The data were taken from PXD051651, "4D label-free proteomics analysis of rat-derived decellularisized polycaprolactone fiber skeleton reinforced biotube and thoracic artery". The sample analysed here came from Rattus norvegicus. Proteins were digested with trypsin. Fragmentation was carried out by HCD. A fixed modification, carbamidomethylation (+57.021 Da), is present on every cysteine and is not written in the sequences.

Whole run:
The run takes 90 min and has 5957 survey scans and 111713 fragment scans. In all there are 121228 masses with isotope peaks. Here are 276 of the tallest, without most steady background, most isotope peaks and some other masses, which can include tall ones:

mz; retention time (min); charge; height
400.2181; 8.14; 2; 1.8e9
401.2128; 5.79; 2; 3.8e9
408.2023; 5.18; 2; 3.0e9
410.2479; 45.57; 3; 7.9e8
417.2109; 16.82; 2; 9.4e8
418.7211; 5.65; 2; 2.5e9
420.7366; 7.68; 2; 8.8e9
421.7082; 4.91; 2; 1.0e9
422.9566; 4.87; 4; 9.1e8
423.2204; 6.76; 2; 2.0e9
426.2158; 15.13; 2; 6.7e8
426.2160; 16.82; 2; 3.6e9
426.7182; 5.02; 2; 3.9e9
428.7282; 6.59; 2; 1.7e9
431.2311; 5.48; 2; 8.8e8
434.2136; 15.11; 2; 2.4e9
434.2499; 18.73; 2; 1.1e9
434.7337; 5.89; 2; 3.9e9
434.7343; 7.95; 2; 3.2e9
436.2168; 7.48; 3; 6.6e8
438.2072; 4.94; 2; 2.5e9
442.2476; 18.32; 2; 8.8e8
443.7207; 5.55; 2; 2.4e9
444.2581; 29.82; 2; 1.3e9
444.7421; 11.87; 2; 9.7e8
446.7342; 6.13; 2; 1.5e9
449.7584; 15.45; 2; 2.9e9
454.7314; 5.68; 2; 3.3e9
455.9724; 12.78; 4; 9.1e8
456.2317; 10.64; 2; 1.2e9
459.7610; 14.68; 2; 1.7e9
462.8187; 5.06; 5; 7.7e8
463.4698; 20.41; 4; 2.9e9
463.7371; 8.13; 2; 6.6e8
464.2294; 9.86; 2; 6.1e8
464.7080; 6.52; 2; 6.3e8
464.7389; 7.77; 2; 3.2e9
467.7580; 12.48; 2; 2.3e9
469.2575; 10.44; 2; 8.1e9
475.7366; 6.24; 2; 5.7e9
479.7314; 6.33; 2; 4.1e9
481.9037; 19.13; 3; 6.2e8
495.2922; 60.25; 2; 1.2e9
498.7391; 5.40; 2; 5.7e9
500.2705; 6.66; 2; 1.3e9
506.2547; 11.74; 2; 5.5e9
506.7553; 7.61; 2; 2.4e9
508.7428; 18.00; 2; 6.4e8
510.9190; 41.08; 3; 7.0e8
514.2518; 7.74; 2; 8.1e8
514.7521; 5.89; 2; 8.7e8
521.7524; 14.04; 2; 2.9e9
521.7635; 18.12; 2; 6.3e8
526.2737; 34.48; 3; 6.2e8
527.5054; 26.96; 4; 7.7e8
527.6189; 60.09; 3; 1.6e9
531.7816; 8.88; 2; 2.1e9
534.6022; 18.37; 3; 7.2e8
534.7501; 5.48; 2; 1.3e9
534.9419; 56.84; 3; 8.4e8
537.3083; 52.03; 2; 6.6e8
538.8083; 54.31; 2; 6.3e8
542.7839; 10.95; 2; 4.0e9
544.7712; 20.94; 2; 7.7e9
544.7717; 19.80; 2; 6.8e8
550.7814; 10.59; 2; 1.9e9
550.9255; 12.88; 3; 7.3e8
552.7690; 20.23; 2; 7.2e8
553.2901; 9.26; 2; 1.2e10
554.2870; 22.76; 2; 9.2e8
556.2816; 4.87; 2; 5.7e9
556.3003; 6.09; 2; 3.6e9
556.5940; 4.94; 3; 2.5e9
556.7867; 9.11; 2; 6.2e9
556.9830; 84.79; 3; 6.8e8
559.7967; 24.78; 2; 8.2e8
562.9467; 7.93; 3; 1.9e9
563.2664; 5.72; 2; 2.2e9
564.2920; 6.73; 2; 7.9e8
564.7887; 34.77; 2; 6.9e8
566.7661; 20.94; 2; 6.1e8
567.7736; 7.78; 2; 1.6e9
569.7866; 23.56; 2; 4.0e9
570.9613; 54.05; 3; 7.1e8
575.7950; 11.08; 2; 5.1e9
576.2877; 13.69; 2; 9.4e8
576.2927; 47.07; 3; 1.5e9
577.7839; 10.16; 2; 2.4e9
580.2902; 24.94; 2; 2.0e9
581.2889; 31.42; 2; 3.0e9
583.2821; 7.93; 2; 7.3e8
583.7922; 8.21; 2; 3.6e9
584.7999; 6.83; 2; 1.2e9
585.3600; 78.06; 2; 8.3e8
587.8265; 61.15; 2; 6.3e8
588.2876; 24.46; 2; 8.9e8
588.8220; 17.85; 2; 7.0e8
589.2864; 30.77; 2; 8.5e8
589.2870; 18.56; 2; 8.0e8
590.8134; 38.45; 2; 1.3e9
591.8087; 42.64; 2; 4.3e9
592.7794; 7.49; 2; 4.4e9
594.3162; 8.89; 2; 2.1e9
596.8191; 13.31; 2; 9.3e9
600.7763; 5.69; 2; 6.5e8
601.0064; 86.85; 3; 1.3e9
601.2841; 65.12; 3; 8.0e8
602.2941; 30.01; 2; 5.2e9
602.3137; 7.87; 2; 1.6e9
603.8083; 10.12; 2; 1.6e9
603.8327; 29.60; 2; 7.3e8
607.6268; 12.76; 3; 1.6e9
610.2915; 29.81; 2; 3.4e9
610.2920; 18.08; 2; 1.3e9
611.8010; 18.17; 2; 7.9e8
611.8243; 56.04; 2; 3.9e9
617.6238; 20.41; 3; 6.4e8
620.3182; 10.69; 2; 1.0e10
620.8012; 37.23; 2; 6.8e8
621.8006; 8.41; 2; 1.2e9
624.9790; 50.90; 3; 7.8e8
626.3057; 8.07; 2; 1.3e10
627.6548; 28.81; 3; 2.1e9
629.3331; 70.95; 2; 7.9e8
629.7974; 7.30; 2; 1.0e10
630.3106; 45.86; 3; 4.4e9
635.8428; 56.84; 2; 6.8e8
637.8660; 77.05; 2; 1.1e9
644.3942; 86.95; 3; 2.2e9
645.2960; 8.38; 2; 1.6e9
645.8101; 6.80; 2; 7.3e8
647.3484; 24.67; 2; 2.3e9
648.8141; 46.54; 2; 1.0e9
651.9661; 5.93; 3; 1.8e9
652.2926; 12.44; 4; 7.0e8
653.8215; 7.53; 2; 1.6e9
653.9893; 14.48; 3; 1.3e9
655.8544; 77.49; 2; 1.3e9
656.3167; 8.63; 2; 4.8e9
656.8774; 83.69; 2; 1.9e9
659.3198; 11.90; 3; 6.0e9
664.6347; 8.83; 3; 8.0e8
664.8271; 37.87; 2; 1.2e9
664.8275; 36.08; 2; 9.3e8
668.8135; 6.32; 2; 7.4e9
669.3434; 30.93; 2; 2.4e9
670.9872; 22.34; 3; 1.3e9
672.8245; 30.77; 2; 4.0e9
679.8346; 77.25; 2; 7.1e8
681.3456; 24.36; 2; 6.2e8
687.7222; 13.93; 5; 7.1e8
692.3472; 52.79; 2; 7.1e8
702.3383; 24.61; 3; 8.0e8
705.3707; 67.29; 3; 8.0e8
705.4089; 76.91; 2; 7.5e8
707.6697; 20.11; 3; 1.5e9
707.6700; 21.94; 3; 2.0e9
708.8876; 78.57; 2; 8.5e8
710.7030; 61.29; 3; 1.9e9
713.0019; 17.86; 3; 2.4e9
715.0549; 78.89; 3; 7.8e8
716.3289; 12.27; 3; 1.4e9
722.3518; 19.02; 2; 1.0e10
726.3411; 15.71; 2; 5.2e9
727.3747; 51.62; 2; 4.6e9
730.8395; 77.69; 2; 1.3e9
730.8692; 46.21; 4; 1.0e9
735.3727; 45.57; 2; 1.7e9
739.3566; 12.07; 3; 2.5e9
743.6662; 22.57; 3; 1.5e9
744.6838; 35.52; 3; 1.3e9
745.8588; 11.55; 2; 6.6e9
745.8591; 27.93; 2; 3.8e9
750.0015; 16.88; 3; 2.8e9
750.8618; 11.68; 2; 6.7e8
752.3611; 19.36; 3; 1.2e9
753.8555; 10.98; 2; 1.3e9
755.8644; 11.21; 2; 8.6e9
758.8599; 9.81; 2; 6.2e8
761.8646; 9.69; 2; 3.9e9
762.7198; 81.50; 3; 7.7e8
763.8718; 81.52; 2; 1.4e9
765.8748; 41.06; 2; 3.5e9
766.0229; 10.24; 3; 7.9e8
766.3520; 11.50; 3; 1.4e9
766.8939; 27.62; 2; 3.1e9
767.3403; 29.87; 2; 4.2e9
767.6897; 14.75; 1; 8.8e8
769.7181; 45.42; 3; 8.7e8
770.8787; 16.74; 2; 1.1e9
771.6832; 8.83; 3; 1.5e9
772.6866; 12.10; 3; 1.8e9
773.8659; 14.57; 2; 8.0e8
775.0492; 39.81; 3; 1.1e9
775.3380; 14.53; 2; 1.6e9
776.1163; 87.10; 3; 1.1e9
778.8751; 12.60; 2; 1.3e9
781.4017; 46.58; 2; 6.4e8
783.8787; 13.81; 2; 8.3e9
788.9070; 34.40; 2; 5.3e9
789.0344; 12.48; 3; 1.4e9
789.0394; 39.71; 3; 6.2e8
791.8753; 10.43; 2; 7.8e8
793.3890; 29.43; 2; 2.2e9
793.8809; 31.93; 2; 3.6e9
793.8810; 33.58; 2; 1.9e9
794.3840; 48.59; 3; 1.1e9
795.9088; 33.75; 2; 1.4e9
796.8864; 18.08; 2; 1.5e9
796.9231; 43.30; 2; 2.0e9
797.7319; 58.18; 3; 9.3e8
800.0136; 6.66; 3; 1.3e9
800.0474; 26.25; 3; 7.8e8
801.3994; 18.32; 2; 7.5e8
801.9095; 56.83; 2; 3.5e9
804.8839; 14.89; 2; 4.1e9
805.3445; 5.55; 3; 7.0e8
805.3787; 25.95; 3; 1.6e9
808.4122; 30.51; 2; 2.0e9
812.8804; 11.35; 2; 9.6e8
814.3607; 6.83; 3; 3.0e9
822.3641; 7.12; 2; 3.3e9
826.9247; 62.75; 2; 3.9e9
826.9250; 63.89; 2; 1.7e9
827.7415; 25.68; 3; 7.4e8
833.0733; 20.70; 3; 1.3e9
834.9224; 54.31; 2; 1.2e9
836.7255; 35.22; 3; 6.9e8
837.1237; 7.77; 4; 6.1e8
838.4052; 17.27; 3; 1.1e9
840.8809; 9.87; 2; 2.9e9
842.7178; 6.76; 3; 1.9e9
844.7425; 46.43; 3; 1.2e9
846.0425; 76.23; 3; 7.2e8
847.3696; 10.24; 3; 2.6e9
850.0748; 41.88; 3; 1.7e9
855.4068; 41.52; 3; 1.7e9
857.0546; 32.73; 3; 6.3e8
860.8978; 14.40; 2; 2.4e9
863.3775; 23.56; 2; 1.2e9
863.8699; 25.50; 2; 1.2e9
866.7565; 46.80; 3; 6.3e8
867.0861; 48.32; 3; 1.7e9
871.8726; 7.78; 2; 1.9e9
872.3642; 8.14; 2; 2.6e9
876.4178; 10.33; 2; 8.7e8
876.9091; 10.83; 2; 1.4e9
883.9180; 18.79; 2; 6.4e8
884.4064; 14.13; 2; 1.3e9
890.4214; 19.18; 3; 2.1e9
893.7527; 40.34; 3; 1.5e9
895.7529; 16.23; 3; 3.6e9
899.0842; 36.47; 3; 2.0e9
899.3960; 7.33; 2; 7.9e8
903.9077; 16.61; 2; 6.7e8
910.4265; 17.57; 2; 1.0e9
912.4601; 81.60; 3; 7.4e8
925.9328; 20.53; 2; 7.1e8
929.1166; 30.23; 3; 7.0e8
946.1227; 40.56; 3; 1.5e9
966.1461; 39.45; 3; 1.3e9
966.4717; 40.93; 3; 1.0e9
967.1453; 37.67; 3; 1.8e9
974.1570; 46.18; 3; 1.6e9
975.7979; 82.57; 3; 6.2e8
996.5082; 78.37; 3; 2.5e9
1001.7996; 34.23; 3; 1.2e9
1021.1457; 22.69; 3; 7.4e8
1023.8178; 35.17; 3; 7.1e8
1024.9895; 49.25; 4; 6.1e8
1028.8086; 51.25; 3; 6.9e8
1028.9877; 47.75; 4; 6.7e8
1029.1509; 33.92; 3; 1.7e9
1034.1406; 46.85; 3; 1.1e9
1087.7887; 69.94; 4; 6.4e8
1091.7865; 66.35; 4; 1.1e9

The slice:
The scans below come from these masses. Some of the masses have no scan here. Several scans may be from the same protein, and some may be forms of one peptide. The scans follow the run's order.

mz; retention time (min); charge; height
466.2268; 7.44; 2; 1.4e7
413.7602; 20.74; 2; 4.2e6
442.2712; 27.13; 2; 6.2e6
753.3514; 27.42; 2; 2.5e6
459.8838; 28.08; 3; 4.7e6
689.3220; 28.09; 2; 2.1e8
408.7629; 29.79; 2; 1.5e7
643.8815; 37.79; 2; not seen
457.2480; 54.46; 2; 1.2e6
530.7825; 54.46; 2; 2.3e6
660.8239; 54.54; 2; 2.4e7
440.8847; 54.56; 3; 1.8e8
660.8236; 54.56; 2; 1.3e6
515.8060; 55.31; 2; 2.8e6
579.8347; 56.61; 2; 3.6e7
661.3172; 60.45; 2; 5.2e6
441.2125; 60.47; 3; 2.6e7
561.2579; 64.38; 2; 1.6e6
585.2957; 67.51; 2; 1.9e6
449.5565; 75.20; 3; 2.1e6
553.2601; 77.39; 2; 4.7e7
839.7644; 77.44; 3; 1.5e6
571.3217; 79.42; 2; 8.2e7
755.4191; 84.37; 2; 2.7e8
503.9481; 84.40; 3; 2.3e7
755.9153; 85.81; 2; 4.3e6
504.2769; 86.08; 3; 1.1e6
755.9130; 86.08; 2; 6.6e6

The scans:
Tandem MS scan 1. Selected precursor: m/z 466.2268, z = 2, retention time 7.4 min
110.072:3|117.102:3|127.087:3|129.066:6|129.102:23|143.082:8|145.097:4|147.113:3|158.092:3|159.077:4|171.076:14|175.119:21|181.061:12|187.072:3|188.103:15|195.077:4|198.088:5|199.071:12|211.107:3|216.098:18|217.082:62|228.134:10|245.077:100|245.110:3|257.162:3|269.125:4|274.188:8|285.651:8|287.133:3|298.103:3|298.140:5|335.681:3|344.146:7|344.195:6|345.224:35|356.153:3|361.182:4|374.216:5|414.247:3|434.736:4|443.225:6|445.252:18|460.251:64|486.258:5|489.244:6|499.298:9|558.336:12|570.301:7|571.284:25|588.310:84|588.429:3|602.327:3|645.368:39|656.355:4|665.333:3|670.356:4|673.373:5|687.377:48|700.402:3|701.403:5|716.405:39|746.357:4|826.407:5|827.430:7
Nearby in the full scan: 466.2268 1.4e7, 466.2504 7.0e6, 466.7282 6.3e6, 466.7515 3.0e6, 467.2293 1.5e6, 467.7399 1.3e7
Top candidate: DEVQN[+0.9840]AVR (prob. 99%)
Protein: Collagen alpha-3(VI) chain (Col6a3, A0A8I6AHL9)
Interpreted peaks: 158.092 [y1-NH3], 159.077 [int(N[+0.9840]A-CO)], 175.119 [y1], 187.072 [int(N[+0.9840]A)], 217.082 [a2], 228.134 [int(VQ)], 245.077 [b2], 257.162 [y2-NH3], 274.188 [y2], 335.681 [y6-NH3++], 344.146 [b3], 344.195 [y6++], 345.224 [y3], 443.225 [y4-NH3], 460.251 [y4], 571.284 [y5-NH3], 588.310 [y5], 670.356 [y6-NH3], 687.377 [y6]

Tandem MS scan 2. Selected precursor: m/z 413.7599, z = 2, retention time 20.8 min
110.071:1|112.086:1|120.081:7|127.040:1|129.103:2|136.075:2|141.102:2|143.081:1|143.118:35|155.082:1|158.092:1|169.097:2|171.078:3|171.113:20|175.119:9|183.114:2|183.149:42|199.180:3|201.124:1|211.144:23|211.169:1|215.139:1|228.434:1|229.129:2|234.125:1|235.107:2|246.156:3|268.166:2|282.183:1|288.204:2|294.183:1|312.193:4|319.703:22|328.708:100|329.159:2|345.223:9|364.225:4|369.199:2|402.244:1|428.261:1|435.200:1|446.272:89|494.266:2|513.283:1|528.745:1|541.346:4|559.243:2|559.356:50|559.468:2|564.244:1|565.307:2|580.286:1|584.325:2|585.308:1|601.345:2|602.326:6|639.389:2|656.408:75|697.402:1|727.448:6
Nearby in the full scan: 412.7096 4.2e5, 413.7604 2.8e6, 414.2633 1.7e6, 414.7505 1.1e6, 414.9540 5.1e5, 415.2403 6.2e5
Top candidate: VAPLTVAR (prob. 99%)
Protein: Collagen alpha-3(VI) chain (Col6a3, A0A8I6AHL9)
Interpreted peaks: 112.086 [imm. R-NH3], 141.102 [int(AP-CO)], 143.118 [a2], 158.092 [y1-NH3], 169.097 [int(AP)], 171.113 [b2], 175.119 [y1], 183.114 [int(TV-H2O)], 183.149 [int(PL-CO)], 201.124 [int(TV)], 211.144 [int(PL)], 215.139 [int(LT)], 229.129 [y2-NH3], 246.156 [y2], 268.166 [b3], 282.183 [int(APL)], 294.183 [int(PLT-H2O)], 312.193 [int(PLT)], 319.703 [y6-H2O++], 328.708 [y6++], 345.223 [y3], 364.225 [y7++], 428.261 [y4-H2O], 446.272 [y4], 541.346 [y5-H2O], 559.356 [y5], 656.408 [y6], 727.448 [y7]

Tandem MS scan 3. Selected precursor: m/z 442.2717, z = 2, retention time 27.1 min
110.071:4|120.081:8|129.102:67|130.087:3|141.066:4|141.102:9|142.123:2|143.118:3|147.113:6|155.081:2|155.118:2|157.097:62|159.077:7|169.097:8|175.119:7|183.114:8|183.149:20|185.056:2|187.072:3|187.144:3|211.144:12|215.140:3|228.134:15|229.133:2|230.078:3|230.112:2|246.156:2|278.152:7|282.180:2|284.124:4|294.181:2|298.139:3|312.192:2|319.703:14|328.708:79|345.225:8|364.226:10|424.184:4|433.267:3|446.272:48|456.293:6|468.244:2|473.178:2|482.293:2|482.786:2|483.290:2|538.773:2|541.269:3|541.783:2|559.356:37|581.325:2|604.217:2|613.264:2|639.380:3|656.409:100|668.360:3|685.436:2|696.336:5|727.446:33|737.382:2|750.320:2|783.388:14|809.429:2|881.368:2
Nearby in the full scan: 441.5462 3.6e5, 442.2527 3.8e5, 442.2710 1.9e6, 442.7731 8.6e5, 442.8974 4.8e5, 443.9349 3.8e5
Compared with scan 2, the neutral mass is about 57.02 Da heavier. The peaks in common include scan 2's y2, y3, y4, y5, y6, y6++, y7 and y7++. Shifted by that mass: that scan's b2 to 228.134 (b3 here).
Top candidate: GVAPLTVAR (prob. 99%)
Protein: Collagen alpha-3(VI) chain (Col6a3, A0A8I6AHL9)
Interpreted peaks: 129.102 [a2], 141.102 [int(AP-CO)], 157.097 [b2], 169.097 [int(AP)], 175.119 [y1], 183.149 [int(PL-CO)], 187.144 [int(LT-CO)], 211.144 [int(PL)], 215.140 [int(LT)], 228.134 [b3], 246.156 [y2], 282.180 [int(APL)], 294.181 [int(PLT-H2O)], 312.192 [int(PLT)], 319.703 [y6-H2O++], 328.708 [y6++], 345.225 [y3], 364.226 [y7++], 433.267 [parent-H2O++], 446.272 [y4], 559.356 [y5], 639.380 [y6-NH3], 656.409 [y6], 727.446 [y7]

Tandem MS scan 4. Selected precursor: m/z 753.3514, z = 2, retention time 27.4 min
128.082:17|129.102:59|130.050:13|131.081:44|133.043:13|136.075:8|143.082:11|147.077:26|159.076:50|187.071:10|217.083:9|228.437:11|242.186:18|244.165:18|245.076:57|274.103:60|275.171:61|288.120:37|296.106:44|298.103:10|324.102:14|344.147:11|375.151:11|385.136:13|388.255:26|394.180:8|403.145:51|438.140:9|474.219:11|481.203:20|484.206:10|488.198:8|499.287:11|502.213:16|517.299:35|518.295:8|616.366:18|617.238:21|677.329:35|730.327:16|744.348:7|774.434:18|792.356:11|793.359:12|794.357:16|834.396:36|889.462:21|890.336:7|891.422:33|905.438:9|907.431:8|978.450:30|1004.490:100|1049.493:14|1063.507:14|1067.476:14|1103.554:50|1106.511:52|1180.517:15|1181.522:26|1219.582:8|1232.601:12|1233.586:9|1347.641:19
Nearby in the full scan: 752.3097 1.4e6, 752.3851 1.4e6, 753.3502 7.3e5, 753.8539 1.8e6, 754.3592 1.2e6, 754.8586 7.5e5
Top candidate: SADEVDDSAVELKQ (prob. 99%)
Protein: Collagen alpha-3(VI) chain (Col6a3, A0A8I6AHL9)
Interpreted peaks: 130.050 [y1-NH3], 131.081 [a2], 147.077 [y1], 159.076 [b2], 187.071 [int(AD)], 217.083 [int(DE-CO)], 242.186 [int(LK)], 245.076 [int(DE)], 274.103 [b3], 275.171 [y2], 344.147 [int(DEV)], 375.151 [a4], 385.136 [b4-H2O], 388.255 [y3], 403.145 [b4], 474.219 [a5], 484.206 [b5-H2O], 499.287 [y4-H2O], 502.213 [b5], 517.299 [y4], 616.366 [y5], 617.238 [b6], 744.348 [parent-H2O++], 774.434 [y7], 889.462 [y8], 890.336 [b9], 1004.490 [y9], 1103.554 [y10], 1232.601 [y11]

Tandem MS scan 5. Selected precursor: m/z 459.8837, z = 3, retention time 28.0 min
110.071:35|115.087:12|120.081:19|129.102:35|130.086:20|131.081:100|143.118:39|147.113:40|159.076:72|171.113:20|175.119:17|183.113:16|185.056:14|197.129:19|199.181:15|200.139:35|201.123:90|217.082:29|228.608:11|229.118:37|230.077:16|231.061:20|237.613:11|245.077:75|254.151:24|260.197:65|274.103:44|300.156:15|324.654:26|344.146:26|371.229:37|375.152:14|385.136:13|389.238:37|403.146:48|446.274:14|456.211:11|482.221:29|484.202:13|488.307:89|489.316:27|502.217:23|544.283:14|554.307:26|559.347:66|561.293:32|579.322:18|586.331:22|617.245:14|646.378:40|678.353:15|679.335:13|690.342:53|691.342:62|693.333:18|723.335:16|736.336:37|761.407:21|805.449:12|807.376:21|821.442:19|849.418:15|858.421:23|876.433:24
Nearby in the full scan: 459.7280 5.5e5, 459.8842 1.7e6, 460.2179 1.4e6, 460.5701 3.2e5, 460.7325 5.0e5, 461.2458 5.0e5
Relative to scan 4, the neutral mass is about 128.06 Da lighter. Recurring here: that scan's b2, b3, b4, b5 and b6. Shifted by that mass: that scan's y2 to 147.113 (y1 here), y3 to 260.197 (y2 here), y4 to 389.238 (y3 here), y5 to 488.307 (y4 here), y7 to 646.378 (y6 here).
Top candidate: SADEVDDSAVELK (prob. 99%)
Protein: Collagen alpha-3(VI) chain (Col6a3, A0A8I6AHL9)
Interpreted peaks: 129.102 [y1-H2O], 130.086 [y1-NH3], 131.081 [a2], 143.118 [int(AV-CO)], 147.113 [y1], 159.076 [b2], 171.113 [int(AV)], 201.123 [int(EV-CO)], 217.082 [int(DE-CO)], 229.118 [int(EV)], 231.061 [int(DD)], 245.077 [int(DE)], 260.197 [y2], 274.103 [b3], 300.156 [int(AVE)], 344.146 [int(DEV)], 371.229 [y3-H2O], 375.152 [a4], 385.136 [b4-H2O], 389.238 [y3], 403.146 [b4], 484.202 [b5-H2O], 488.307 [y4], 502.217 [b5], 559.347 [y5], 617.245 [b6], 646.378 [y6], 761.407 [y7], 858.421 [y8-H2O], 876.433 [y8]

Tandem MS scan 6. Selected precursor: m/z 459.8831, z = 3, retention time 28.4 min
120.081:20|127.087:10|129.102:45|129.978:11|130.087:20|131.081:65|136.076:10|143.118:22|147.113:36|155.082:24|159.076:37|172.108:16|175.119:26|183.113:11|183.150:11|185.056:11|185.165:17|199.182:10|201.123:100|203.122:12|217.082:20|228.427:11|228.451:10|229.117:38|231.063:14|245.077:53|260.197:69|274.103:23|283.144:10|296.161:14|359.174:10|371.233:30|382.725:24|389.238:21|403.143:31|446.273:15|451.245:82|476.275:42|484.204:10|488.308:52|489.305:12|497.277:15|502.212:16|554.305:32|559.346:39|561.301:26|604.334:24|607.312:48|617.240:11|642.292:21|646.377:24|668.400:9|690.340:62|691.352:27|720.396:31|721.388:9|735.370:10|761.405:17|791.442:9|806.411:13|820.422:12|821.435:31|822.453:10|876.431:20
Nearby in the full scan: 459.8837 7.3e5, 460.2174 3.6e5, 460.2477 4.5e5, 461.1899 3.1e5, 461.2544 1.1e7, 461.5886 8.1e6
The same precursor as scan 5 and at about the same time. Recurring here: scan 5's y1, y2, y3, y4, y5, y6, y7 and y8.
Top candidate: SADEVDDSAVELK (prob. 99%)
Protein: Collagen alpha-3(VI) chain (Col6a3, A0A8I6AHL9)
Interpreted peaks: 129.102 [y1-H2O], 130.087 [y1-NH3], 131.081 [a2], 147.113 [y1], 159.076 [b2], 260.197 [y2], 274.103 [b3], 371.233 [y3-H2O], 389.238 [y3], 403.143 [b4], 484.204 [b5-H2O], 488.308 [y4], 502.212 [b5], 559.346 [y5], 617.240 [b6], 646.377 [y6], 761.405 [y7], 876.431 [y8]

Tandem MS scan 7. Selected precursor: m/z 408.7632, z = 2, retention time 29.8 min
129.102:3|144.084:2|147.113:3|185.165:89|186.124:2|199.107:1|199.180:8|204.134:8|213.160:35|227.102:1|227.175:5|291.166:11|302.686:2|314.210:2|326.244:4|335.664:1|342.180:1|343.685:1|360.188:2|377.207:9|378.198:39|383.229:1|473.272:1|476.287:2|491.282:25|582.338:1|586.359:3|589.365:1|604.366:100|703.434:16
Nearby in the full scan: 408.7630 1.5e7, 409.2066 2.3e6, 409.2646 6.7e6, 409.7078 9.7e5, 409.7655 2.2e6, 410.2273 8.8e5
Top candidate: LVLISSGK (prob. 99%)
Protein: Collagen alpha-3(VI) chain (Col6a3, A0A8I6AHL9)
Interpreted peaks: 129.102 [y1-H2O], 147.113 [y1], 185.165 [a2], 186.124 [y2-H2O], 199.180 [int(LI-CO)], 204.134 [y2], 213.160 [b2], 227.175 [int(LI)], 291.166 [y3], 302.686 [y6++], 314.210 [int(LIS)], 326.244 [b3], 360.188 [y4-H2O], 378.198 [y4], 473.272 [y5-H2O], 491.282 [y5], 586.359 [y6-H2O], 604.366 [y6], 703.434 [y7]

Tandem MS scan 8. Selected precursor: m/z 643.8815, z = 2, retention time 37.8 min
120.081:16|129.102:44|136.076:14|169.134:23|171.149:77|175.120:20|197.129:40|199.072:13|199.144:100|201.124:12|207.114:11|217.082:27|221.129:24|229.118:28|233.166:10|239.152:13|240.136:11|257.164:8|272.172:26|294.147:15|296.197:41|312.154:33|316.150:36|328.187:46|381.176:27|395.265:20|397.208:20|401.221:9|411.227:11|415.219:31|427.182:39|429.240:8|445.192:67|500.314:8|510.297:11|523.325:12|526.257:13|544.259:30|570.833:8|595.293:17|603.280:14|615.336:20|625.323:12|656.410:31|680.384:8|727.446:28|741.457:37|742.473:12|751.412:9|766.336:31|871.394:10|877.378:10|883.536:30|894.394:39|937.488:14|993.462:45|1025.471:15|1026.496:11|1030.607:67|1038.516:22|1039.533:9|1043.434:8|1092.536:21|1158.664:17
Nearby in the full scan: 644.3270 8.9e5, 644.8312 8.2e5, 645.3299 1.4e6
Against scan 3, the neutral mass is about 403.22 Da heavier. Shared peaks include scan 3's y1, y6 and y7.
Top candidate: KQFGVAPLTVAR (prob. 99%)
Protein: Collagen alpha-3(VI) chain (Col6a3, A0A8I6AHL9)
Interpreted peaks: 120.081 [imm. F], 175.120 [y1], 239.152 [b2-H2O], 240.136 [b2-NH3], 257.164 [b2], 570.833 [y11-H2O++], 656.410 [y6], 727.446 [y7], 883.536 [y9], 1030.607 [y10], 1158.664 [y11]

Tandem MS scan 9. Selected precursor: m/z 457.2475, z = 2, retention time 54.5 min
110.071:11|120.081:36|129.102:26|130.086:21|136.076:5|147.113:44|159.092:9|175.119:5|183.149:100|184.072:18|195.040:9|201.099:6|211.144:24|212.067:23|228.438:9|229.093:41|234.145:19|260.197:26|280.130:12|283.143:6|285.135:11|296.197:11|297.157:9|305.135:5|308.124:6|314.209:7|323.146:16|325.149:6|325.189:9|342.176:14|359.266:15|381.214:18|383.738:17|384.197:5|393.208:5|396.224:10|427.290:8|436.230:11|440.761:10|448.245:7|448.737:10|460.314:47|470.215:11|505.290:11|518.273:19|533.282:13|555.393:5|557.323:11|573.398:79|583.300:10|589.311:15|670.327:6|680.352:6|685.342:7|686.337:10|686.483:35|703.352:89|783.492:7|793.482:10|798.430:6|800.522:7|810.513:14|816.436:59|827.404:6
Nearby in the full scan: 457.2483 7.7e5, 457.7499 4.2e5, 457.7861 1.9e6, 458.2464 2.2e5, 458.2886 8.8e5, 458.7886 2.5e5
Top candidate: PLNAHFSK (prob. 99%)
Protein: Collagen alpha-3(VI) chain (Col6a3, A0A8I6AHL9)
Interpreted peaks: 110.071 [imm. H], 120.081 [imm. F], 129.102 [y1-H2O], 130.086 [y1-NH3], 147.113 [y1], 183.149 [a2], 211.144 [b2], 234.145 [y2], 285.135 [int(HF)], 323.146 [int(NAH)], 325.189 [b3], 381.214 [y3], 384.197 [b7++], 396.224 [b4], 436.230 [int(LNAH)], 448.245 [parent-H2O++], 448.737 [parent-NH3++], 470.215 [int(NAHF)], 505.290 [a5], 518.273 [y4], 533.282 [b5], 589.311 [y5], 680.352 [b6], 685.342 [y6-H2O], 703.352 [y6], 798.430 [y7-H2O], 816.436 [y7]

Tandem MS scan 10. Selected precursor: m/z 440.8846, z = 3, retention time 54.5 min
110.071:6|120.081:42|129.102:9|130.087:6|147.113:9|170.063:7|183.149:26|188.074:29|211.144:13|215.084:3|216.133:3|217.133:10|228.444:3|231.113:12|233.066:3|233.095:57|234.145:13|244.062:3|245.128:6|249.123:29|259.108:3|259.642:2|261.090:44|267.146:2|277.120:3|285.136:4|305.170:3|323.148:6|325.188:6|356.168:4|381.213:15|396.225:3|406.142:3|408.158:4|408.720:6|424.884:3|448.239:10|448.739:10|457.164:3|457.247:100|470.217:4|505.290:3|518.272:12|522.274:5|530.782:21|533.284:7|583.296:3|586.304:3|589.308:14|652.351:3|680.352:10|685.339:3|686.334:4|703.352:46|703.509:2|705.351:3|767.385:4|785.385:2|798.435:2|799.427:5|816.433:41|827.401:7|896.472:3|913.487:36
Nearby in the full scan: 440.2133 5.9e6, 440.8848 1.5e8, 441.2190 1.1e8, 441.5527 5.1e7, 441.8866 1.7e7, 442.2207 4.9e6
Compared with scan 9, this peptide measures about 407.15 Da heavier. The peaks in common include that scan's y1, y2, y3, y4, y5, y6 and y7.
Top candidate: MEFPLNAHFSK (prob. 99%)
Protein: Collagen alpha-3(VI) chain (Col6a3, A0A8I6AHL9)
Interpreted peaks: 110.071 [imm. H], 120.081 [imm. F], 129.102 [y1-H2O], 130.087 [y1-NH3], 147.113 [y1], 183.149 [int(PL-CO)], 211.144 [int(PL)], 216.133 [y2-H2O], 217.133 [int(FP-CO)], 233.095 [a2], 234.145 [y2], 245.128 [int(FP)], 249.123 [int(EF-CO)], 259.108 [int(EF-H2O)], 259.642 [y4++], 261.090 [b2], 277.120 [int(EF)], 285.136 [int(HF)], 305.170 [y8+++], 323.148 [int(NAH)], 325.188 [int(PLN)], 381.213 [y3], 396.225 [int(PLNA)], 408.158 [b3], 408.720 [y7++], 448.239 [y8-H2O++], 448.739 [y8-NH3++], 457.247 [y8++], 470.217 [int(NAHF)], 518.272 [y4], 522.274 [y9-NH3++], 530.782 [y9++], 533.284 [int(PLNAH)], 586.304 [y10-H2O++], 589.308 [y5], 680.352 [int(PLNAHF)], 685.339 [y6-H2O], 703.352 [y6], 816.433 [y7], 913.487 [y8]

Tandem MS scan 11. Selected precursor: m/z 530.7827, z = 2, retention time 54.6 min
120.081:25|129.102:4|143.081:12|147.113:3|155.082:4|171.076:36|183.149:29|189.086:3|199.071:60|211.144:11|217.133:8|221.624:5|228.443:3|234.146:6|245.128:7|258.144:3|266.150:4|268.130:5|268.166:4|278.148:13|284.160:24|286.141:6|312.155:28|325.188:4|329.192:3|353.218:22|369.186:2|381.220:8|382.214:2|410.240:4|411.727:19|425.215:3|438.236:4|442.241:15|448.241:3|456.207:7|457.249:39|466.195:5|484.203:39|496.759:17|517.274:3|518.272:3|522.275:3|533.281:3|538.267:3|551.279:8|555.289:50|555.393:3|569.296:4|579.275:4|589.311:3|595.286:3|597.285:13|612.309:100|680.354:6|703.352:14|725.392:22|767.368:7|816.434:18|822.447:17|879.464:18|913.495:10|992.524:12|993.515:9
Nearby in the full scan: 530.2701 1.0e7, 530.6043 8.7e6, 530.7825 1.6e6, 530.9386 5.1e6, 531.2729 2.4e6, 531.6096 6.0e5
Compared with scan 9, this peptide measures about 147.07 Da heavier. The two peak together, so the shorter may have broken off the longer in the ion source. Recurring here: that scan's y1, y2, y4, y5, y6 and y7. Moved by the same mass: that scan's b5 to 680.354 (b6 here).
Top candidate: FPLNAHFSK (prob. 99%)
Protein: Collagen alpha-3(VI) chain (Col6a3, A0A8I6AHL9)
Interpreted peaks: 120.081 [imm. F], 129.102 [y1-H2O], 147.113 [y1], 217.133 [a2], 234.146 [y2], 245.128 [b2], 448.241 [y8-H2O++], 457.249 [y8++], 518.272 [y4], 522.275 [parent-NH3++], 589.311 [y5], 680.354 [b6], 703.352 [y6], 816.434 [y7], 913.495 [y8]

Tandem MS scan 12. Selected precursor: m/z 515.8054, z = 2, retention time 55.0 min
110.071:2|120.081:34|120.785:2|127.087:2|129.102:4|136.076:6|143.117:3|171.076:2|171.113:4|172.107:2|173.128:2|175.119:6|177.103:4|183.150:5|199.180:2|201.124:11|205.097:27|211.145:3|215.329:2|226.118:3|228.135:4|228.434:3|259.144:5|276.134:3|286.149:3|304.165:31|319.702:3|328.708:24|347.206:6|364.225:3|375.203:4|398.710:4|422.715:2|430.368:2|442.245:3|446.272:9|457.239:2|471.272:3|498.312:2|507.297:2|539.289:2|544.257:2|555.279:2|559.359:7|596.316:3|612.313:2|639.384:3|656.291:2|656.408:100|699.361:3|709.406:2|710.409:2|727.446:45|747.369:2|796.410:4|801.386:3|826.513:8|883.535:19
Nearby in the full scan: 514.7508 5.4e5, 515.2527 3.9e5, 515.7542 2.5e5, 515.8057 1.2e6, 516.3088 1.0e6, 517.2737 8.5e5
Relative to scan 3, this peptide measures about 147.07 Da heavier. Recurring here: that scan's y1, y4, y5, y6, y6++, y7 and y7++. Moved by the same mass: scan 3's b2 to 304.165 (b3 here), b3 to 375.203 (b4 here).
Top candidate: FGVAPLTVAR (prob. 99%)
Protein: Collagen alpha-3(VI) chain (Col6a3, A0A8I6AHL9)
Interpreted peaks: 120.081 [imm. F], 143.117 [int(VA-CO)], 171.113 [int(VA)], 173.128 [int(TV-CO)], 175.119 [y1], 177.103 [a2], 183.150 [int(PL-CO)], 201.124 [int(TV)], 205.097 [b2], 211.145 [int(PL)], 228.135 [int(GVA)], 304.165 [b3], 319.702 [y6-H2O++], 328.708 [y6++], 347.206 [a4], 364.225 [y7++], 375.203 [b4], 446.272 [y4], 507.297 [parent-NH3++], 559.359 [y5], 639.384 [y6-NH3], 656.408 [y6], 727.446 [y7], 826.513 [y8], 883.535 [y9]

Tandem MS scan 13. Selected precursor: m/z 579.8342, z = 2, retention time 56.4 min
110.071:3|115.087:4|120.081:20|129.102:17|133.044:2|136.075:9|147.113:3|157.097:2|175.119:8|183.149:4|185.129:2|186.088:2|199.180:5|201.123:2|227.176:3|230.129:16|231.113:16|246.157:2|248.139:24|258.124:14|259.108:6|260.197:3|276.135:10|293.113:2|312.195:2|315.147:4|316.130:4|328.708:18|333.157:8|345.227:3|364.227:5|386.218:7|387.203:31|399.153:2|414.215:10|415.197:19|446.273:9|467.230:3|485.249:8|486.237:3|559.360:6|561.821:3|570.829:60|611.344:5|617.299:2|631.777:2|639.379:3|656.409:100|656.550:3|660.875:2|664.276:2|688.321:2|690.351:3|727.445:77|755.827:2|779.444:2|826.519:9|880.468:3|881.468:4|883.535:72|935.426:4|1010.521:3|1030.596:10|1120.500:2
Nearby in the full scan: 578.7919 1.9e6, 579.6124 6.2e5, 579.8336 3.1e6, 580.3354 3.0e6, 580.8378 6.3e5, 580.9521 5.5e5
Against scan 12, this peptide measures about 128.06 Da heavier. Shared peaks include that scan's y4, y5, y6, y6++, y7, y7++, y8 and y9. Moved by the same mass: that scan's b2 to 333.157 (b3 here).
Top candidate: QFGVAPLTVAR (prob. 99%)
Protein: Collagen alpha-3(VI) chain (Col6a3, A0A8I6AHL9)
Interpreted peaks: 120.081 [imm. F], 129.102 [int(GV-CO)], 157.097 [int(GV)], 175.119 [y1], 201.123 [int(TV)], 246.157 [y2], 248.139 [a2], 258.124 [b2-H2O], 259.108 [b2-NH3], 276.135 [b2], 315.147 [b3-H2O], 316.130 [b3-NH3], 328.708 [y6++], 333.157 [b3], 345.227 [y3], 364.227 [y7++], 414.215 [b4-H2O], 415.197 [b4-NH3], 446.273 [y4], 485.249 [b5-H2O], 486.237 [b5-NH3], 559.360 [y5], 570.829 [parent-H2O++], 639.379 [y6-NH3], 656.409 [y6], 727.445 [y7], 826.519 [y8], 883.535 [y9], 1030.596 [y10]

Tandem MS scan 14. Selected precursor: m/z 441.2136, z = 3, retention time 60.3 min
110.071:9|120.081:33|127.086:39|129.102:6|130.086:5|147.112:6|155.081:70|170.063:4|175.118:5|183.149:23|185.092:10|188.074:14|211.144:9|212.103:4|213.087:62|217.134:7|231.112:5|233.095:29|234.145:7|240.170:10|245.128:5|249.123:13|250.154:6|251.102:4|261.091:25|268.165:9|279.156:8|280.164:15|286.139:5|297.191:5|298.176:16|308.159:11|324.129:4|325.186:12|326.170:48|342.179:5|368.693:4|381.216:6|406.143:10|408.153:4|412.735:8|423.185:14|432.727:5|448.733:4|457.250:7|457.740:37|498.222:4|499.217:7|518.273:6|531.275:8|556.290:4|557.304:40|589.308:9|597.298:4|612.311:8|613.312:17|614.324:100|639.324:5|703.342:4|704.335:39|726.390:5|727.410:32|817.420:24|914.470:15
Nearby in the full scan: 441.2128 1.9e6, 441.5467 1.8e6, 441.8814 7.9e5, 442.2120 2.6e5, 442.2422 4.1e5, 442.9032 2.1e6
Against scan 10, the neutral mass is about 0.99 Da heavier. The peaks in common include scan 10's b2, y1, y2, y3, y4 and y5. Moved by the same mass, divided by the ion's charge: scan 10's y6 to 704.335, y7 to 817.420, y8 to 914.470, y8++ to 457.740, y9++ to 531.275.
Top candidate: MEFPLN[+0.9840]AHFSK (prob. 99%)
Protein: Collagen alpha-3(VI) chain (Col6a3, A0A8I6AHL9)
Interpreted peaks: 110.071 [imm. H], 120.081 [imm. F], 129.102 [y1-H2O], 130.086 [y1-NH3], 147.112 [y1], 233.095 [a2], 234.145 [y2], 261.091 [b2], 324.129 [int(N[+0.9840]AH)], 326.170 [int(PLN[+0.9840])], 381.216 [y3], 448.733 [y8-H2O++], 457.740 [y8++], 518.273 [y4], 531.275 [y9++], 589.308 [y5], 704.335 [y6], 817.420 [y7], 914.470 [y8]

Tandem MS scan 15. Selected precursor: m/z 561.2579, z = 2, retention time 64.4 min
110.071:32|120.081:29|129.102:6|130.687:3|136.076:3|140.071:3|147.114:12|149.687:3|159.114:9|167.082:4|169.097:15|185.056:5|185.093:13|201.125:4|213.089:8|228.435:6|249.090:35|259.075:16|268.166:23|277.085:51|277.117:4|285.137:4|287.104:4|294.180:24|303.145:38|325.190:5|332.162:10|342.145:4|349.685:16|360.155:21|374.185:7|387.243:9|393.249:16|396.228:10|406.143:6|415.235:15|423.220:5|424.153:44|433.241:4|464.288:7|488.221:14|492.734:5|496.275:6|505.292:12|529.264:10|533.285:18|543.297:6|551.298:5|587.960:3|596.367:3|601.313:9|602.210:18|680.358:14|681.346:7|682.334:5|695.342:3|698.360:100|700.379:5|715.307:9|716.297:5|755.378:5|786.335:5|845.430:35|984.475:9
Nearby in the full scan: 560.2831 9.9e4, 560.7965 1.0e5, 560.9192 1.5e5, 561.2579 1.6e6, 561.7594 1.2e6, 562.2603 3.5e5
Top candidate: M[+15.9949]EFPLNAHF (prob. 99%)
Protein: Collagen alpha-3(VI) chain (Col6a3, A0A8I6AHL9)
Interpreted peaks: 110.071 [imm. H], 120.081 [imm. F], 213.089 [b2-CH4SO], 249.090 [a2], 259.075 [b2-H2O], 277.085 [b2], 277.117 [int(EF)], 285.137 [y2-H2O], 303.145 [y2], 325.190 [int(PLN)], 349.685 [y6++], 360.155 [b3-CH4SO], 374.185 [y3], 406.143 [b3-H2O], 423.220 [y7++], 424.153 [b3], 488.221 [y4], 533.285 [int(PLNAH)], 601.313 [y5], 698.360 [y6], 845.430 [y7]

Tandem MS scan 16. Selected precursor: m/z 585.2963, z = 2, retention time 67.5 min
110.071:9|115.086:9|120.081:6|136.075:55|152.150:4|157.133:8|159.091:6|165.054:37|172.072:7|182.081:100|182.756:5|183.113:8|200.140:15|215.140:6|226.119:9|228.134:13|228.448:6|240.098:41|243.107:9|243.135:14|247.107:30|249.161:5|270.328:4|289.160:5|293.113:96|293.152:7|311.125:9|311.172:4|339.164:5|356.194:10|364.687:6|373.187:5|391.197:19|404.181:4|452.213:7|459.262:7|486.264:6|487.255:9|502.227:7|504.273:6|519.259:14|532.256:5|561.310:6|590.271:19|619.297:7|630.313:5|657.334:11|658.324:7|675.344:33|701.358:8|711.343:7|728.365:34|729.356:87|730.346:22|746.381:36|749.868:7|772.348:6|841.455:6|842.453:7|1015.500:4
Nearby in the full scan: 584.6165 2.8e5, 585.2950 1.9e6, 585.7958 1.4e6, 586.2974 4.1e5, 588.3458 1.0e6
Top candidate: QVYIGNALEY (prob. 99%)
Protein: Collagen alpha-3(VI) chain (Col6a3, A0A8I6AHL9)
Interpreted peaks: 136.075 [imm. Y], 172.072 [int(GN)], 182.081 [y1], 200.140 [a2], 215.140 [int(LE-CO)], 228.134 [b2], 243.107 [int(GNA)], 243.135 [int(LE)], 293.113 [y2-H2O], 311.125 [y2], 356.194 [int(IGNA)], 373.187 [b3-H2O], 391.197 [b3], 486.264 [b4-H2O], 487.255 [b4-NH3], 504.273 [b4], 561.310 [b5], 657.334 [b6-H2O], 658.324 [b6-NH3], 675.344 [b6], 728.365 [b7-H2O], 729.356 [b7-NH3], 746.381 [b7], 841.455 [b8-H2O], 842.453 [b8-NH3]

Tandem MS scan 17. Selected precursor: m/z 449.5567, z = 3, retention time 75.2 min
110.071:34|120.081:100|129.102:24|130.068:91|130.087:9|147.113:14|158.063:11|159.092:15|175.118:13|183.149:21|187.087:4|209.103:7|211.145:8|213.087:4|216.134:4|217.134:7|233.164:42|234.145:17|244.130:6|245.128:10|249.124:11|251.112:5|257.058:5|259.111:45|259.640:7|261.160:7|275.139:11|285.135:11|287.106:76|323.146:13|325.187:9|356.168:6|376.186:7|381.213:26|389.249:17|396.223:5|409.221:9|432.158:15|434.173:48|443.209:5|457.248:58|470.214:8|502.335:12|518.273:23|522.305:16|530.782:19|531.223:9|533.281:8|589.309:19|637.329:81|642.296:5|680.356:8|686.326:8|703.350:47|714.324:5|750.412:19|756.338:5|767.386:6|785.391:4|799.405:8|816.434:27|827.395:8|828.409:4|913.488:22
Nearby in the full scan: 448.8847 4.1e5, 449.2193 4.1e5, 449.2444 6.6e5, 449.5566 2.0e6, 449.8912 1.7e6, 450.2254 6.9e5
Compared with scan 10, the neutral mass is about 26.02 Da heavier. Shared peaks include scan 10's y4, y4++, y5, y6, y7, y8, y8++ and y9++. Moved by the same mass: scan 10's b2 to 287.106, b3 to 434.173.
Top candidate: [+26.0157]-MEFPLNAHFSK (prob. 85%)
Protein: Collagen alpha-3(VI) chain (Col6a3, A0A8I6AHL9)
Interpreted peaks: 110.071 [imm. H], 120.081 [imm. F], 129.102 [y1-H2O], 130.068 [a1], 130.087 [y1-NH3], 147.113 [y1], 158.063 [b1], 183.149 [int(PL-CO)], 209.103 [int(AH)], 211.145 [int(PL)], 216.134 [y2-H2O], 217.134 [int(FP-CO)], 234.145 [y2], 245.128 [int(FP)], 259.111 [a2], 259.640 [y4++], 285.135 [int(HF)], 287.106 [b2], 323.146 [int(NAH)], 325.187 [int(PLN)], 381.213 [y3], 396.223 [int(PLNA)], 434.173 [b3], 457.248 [y8++], 470.214 [int(NAHF)], 518.273 [y4], 530.782 [y9++], 531.223 [b4], 533.281 [int(PLNAH)], 589.309 [y5], 680.356 [int(PLNAHF)], 686.326 [y6-NH3], 703.350 [y6], 799.405 [y7-NH3], 816.434 [y7], 913.488 [y8]

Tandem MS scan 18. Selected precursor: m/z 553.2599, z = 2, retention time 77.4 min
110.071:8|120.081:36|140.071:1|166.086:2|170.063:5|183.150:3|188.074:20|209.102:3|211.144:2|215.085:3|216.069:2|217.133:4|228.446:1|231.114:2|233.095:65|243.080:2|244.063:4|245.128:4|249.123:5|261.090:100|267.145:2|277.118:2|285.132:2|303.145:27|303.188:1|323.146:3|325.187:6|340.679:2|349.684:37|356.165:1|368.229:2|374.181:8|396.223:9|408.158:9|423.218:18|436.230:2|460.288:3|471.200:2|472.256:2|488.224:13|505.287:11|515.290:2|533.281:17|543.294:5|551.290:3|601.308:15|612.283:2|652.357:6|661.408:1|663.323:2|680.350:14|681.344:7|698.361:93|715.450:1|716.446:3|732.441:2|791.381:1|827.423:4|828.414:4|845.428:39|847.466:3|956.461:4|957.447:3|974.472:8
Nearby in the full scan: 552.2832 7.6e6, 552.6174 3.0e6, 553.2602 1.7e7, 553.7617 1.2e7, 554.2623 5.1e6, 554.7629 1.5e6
Relative to scan 15, this peptide measures about 16.00 Da lighter. Shared peaks include that scan's y2, y3, y4, y5, y6, y6++, y7 and y7++. Shifted by that mass: that scan's b2 to 261.090, b3 to 408.158.
Top candidate: MEFPLNAHF (prob. 99%)
Protein: Collagen alpha-3(VI) chain (Col6a3, A0A8I6AHL9)
Interpreted peaks: 110.071 [imm. H], 120.081 [imm. F], 166.086 [y1], 183.150 [int(PL-CO)], 209.102 [int(AH)], 211.144 [int(PL)], 217.133 [int(FP-CO)], 233.095 [a2], 243.080 [b2-H2O], 245.128 [int(FP)], 249.123 [int(EF-CO)], 261.090 [b2], 277.118 [int(EF)], 285.132 [y2-H2O], 303.145 [y2], 323.146 [int(NAH)], 325.187 [int(PLN)], 349.684 [y6++], 374.181 [y3], 396.223 [int(PLNA)], 408.158 [b3], 423.218 [y7++], 436.230 [int(LNAH)], 471.200 [y4-NH3], 472.256 [int(FPLN)], 488.224 [y4], 533.281 [int(PLNAH)], 601.308 [y5], 698.361 [y6], 845.428 [y7], 956.461 [y8-H2O], 957.447 [y8-NH3], 974.472 [y8]

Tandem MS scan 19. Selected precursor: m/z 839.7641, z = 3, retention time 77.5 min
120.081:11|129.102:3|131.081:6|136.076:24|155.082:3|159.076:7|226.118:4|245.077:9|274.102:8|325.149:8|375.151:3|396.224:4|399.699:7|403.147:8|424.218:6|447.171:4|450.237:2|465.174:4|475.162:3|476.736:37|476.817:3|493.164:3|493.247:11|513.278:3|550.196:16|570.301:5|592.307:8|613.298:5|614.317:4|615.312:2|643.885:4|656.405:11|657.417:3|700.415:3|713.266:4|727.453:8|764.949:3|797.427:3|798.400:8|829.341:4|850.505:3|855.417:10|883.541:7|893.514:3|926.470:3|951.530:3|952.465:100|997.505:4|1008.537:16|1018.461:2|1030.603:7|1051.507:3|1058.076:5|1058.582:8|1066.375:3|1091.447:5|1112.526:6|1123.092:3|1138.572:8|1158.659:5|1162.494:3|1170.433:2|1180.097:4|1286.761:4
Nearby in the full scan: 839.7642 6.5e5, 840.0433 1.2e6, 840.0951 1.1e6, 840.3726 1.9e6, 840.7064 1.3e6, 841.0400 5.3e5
Against scan 4, the neutral mass is about 1011.58 Da heavier. Recurring here: scan 4's b2, b3 and b4. Moved by the same mass: that scan's y1 to 1158.659 (y11 here), y2 to 1286.761 (y12 here).
Top candidate: SADEVDDSAVELKQFGVAPLTVAR (prob. 99%)
Protein: Collagen alpha-3(VI) chain (Col6a3, A0A8I6AHL9)
Interpreted peaks: 120.081 [imm. F], 131.081 [a2], 159.076 [b2], 274.102 [b3], 375.151 [a4], 403.147 [b4], 643.885 [y12++], 656.405 [y6], 700.415 [y13++], 727.453 [y7], 764.949 [y14++], 883.541 [y9], 893.514 [y17++], 1008.537 [y19++], 1030.603 [y10], 1058.076 [y20++], 1058.582 [y20++ 13C], 1158.659 [y11], 1180.097 [y22++], 1286.761 [y12]
Probably mixed in: GSVHDFADFDANQDAEALYTAMK (3+, m/z 839.37): 450.237 [y4], 613.298 [y5], 797.427 [y7], 829.341 [b8], 926.470 [y8], 997.505 [y9], 1091.447 [b10], 1112.526 [y10]

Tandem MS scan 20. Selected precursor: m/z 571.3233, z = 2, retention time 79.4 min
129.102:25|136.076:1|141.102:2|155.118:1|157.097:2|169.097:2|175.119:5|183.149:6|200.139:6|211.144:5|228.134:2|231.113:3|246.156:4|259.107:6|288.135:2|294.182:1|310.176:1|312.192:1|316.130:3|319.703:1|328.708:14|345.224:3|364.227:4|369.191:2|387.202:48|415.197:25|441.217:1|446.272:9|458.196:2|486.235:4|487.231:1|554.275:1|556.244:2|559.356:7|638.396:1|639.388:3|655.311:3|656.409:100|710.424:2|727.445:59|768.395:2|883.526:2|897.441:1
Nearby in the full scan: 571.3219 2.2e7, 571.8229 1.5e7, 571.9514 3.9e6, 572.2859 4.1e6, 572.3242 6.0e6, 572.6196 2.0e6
Compared with scan 13, this peptide measures about 17.02 Da lighter. The peaks in common include scan 13's y2, y3, y4, y5, y6, y6++, y7 and y7++. Moved by the same mass: scan 13's b2 to 259.107, b3 to 316.130.
Top candidate: [-17.0265]-QFGVAPLTVAR (prob. 99%)
Protein: Collagen alpha-3(VI) chain (Col6a3, A0A8I6AHL9)
Interpreted peaks: 129.102 [int(GV-CO)], 141.102 [int(AP-CO)], 157.097 [int(GV)], 169.097 [int(AP)], 175.119 [y1], 183.149 [int(PL-CO)], 211.144 [int(PL)], 231.113 [a2], 246.156 [y2], 259.107 [b2], 288.135 [a3], 294.182 [int(PLT-H2O)], 312.192 [int(PLT)], 316.130 [b3], 319.703 [y6-H2O++], 328.708 [y6++], 345.224 [y3], 364.227 [y7++], 387.202 [a4], 415.197 [b4], 446.272 [y4], 486.235 [b5], 559.356 [y5], 638.396 [y6-H2O], 639.388 [y6-NH3], 656.409 [y6], 710.424 [y7-NH3], 727.445 [y7]
Probably mixed in: NLPIYSEEIVDMYK (3+, m/z 571.95): 228.134 [b2], 310.176 [y2], 441.217 [y3], 556.244 [y4], 655.311 [y5], 768.395 [y6], 897.441 [y7]

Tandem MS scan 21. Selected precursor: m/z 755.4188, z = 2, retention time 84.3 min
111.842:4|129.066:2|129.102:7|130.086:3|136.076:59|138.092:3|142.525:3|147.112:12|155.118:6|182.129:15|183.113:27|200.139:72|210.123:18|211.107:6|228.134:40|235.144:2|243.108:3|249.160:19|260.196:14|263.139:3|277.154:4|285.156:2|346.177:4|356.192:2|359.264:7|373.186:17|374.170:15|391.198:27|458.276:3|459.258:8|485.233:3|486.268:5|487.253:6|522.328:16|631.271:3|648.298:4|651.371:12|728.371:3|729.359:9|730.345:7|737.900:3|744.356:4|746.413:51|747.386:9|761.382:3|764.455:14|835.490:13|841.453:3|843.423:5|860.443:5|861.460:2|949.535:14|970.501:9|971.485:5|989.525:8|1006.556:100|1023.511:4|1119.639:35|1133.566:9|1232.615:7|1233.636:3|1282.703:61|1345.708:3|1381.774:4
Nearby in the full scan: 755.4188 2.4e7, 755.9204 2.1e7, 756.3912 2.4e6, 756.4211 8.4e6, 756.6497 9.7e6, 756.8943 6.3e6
Relative to scan 16, this peptide measures about 340.25 Da heavier. Shared peaks include that scan's b2 and b3. Moved by the same mass: scan 16's y1 to 522.328 (y4 here), y2 to 651.371 (y5 here).
Top candidate: QVYIGNALEYVLK (prob. 99%)
Protein: Collagen alpha-3(VI) chain (Col6a3, A0A8I6AHL9)
Interpreted peaks: 129.102 [y1-H2O], 130.086 [y1-NH3], 136.076 [imm. Y], 147.112 [y1], 200.139 [a2], 210.123 [b2-H2O], 211.107 [b2-NH3], 228.134 [b2], 235.144 [int(VY-CO)], 243.108 [int(GNA)], 249.160 [int(YI-CO)], 260.196 [y2], 263.139 [int(VY)], 277.154 [int(YI)], 285.156 [int(IGN)], 356.192 [int(IGNA)], 359.264 [y3], 373.186 [b3-H2O], 374.170 [b3-NH3], 391.198 [b3], 486.268 [b4-H2O], 487.253 [b4-NH3], 522.328 [y4], 651.371 [y5], 728.371 [b7-H2O], 729.359 [b7-NH3], 746.413 [parent-H2O++], 764.455 [y6], 835.490 [y7], 841.453 [b8-H2O], 949.535 [y8], 970.501 [b9-H2O], 971.485 [b9-NH3], 989.525 [y9-NH3], 1006.556 [y9], 1119.639 [y10], 1133.566 [b10-H2O], 1282.703 [y11], 1345.708 [b12-H2O], 1381.774 [y12]

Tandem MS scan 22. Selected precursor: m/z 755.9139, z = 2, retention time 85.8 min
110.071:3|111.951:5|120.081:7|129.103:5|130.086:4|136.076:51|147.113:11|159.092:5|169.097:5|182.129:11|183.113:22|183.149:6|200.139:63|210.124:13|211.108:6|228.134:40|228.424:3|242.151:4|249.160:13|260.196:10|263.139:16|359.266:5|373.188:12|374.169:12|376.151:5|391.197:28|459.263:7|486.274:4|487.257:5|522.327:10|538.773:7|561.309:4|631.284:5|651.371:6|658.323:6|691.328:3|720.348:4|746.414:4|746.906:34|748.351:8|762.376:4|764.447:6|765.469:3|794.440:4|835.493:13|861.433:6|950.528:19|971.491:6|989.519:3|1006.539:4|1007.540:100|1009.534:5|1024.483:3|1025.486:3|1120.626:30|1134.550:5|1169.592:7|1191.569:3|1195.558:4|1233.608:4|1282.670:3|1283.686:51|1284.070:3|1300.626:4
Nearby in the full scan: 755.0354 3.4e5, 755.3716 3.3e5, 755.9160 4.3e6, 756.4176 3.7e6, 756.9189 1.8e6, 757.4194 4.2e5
Compared with scan 21, this peptide measures about 0.99 Da heavier. The peaks in common include that scan's b2, b3, y1, y2, y3, y4, y5 and y7. Moved by the same mass: that scan's y8 to 950.528, y9 to 1007.540, y10 to 1120.626, y11 to 1283.686.
Top candidate: QVYIGN[+0.9840]ALEYVLK (prob. 99%)
Protein: Collagen alpha-3(VI) chain (Col6a3, A0A8I6AHL9)
Interpreted peaks: 129.103 [y1-H2O], 130.086 [y1-NH3], 136.076 [imm. Y], 147.113 [y1], 200.139 [a2], 210.124 [b2-H2O], 211.108 [b2-NH3], 228.134 [b2], 260.196 [y2], 263.139 [int(VY)], 359.266 [y3], 373.188 [b3-H2O], 374.169 [b3-NH3], 391.197 [b3], 486.274 [b4-H2O], 487.257 [b4-NH3], 522.327 [y4], 651.371 [y5], 658.323 [b6-H2O], 746.906 [parent-H2O++], 835.493 [y7], 950.528 [y8], 971.491 [b9-H2O], 1007.540 [y9], 1120.626 [y10], 1134.550 [b10-H2O], 1233.608 [b11-H2O], 1283.686 [y11]

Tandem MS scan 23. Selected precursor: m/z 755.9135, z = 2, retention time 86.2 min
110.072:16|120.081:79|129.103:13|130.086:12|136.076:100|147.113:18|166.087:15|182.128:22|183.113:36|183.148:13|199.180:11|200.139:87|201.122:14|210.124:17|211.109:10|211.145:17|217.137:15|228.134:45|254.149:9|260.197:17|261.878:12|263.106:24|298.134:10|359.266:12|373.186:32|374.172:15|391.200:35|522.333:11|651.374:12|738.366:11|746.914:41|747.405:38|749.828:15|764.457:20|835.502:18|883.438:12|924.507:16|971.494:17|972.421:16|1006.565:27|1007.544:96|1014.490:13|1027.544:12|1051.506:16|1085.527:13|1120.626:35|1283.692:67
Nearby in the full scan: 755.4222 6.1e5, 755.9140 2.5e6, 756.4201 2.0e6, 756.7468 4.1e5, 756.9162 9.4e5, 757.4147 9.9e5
The same precursor as scan 22 and at about the same time. The peaks in common include scan 22's y2, y3, y4, y5, y7, y9, y10 and y11.
Top candidate: QVYIGN[+0.9840]ALEYVLK (prob. 98%)
Protein: Collagen alpha-3(VI) chain (Col6a3, A0A8I6AHL9)
Interpreted peaks: 129.103 [y1-H2O], 130.086 [y1-NH3], 136.076 [imm. Y], 147.113 [y1], 200.139 [a2], 210.124 [b2-H2O], 211.109 [b2-NH3], 228.134 [b2], 260.197 [y2], 359.266 [y3], 373.186 [b3-H2O], 374.172 [b3-NH3], 391.200 [b3], 522.333 [y4], 651.374 [y5], 746.914 [parent-H2O++], 747.405 [parent-NH3++], 764.457 [y6], 835.502 [y7], 971.494 [b9-H2O], 1007.544 [y9], 1120.626 [y10], 1283.692 [y11]

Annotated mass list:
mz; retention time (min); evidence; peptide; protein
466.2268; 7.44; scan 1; DEVQN[+0.9840]AVR; Col6a3
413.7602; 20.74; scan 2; VAPLTVAR; Col6a3
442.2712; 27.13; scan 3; GVAPLTVAR; Col6a3
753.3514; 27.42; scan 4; SADEVDDSAVELKQ; Col6a3
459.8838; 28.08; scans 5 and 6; SADEVDDSAVELK; Col6a3
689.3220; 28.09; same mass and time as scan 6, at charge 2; SADEVDDSAVELK; Col6a3
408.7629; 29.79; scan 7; LVLISSGK; Col6a3
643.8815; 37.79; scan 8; KQFGVAPLTVAR; Col6a3
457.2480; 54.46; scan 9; PLNAHFSK; Col6a3
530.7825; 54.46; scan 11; FPLNAHFSK; Col6a3
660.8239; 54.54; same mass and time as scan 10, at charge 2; MEFPLNAHFSK; Col6a3
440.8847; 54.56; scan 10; MEFPLNAHFSK; Col6a3
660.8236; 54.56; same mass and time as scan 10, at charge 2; MEFPLNAHFSK; Col6a3
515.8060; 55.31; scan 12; FGVAPLTVAR; Col6a3
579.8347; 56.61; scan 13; QFGVAPLTVAR; Col6a3
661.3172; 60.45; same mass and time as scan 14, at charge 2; MEFPLN[+0.9840]AHFSK; Col6a3
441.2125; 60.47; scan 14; MEFPLN[+0.9840]AHFSK; Col6a3
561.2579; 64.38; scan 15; M[+15.9949]EFPLNAHF; Col6a3
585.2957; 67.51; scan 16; QVYIGNALEY; Col6a3
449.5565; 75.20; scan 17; [+26.0157]-MEFPLNAHFSK; Col6a3
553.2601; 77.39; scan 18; MEFPLNAHF; Col6a3
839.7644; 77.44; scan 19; SADEVDDSAVELKQFGVAPLTVAR; Col6a3
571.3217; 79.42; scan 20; [-17.0265]-QFGVAPLTVAR; Col6a3
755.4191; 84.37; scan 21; QVYIGNALEYVLK; Col6a3
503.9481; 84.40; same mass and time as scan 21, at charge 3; QVYIGNALEYVLK; Col6a3
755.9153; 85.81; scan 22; QVYIGN[+0.9840]ALEYVLK; Col6a3
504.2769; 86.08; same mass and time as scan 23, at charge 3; QVYIGN[+0.9840]ALEYVLK; Col6a3
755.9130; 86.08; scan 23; QVYIGN[+0.9840]ALEYVLK; Col6a3

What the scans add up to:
- Scans 1, 2, 3, 4, 5, 6, 7, 8, 9, 10, 11, 12, 13, 14, 15, 16, 17, 18, 19, 20, 21, 22 and 23: 16 peptides of Collagen alpha-3(VI) chain (Col6a3, A0A8I6AHL9). These scans cover residues 1280-1298, 1307-1319 and 1338-1369 of its 3316 residues.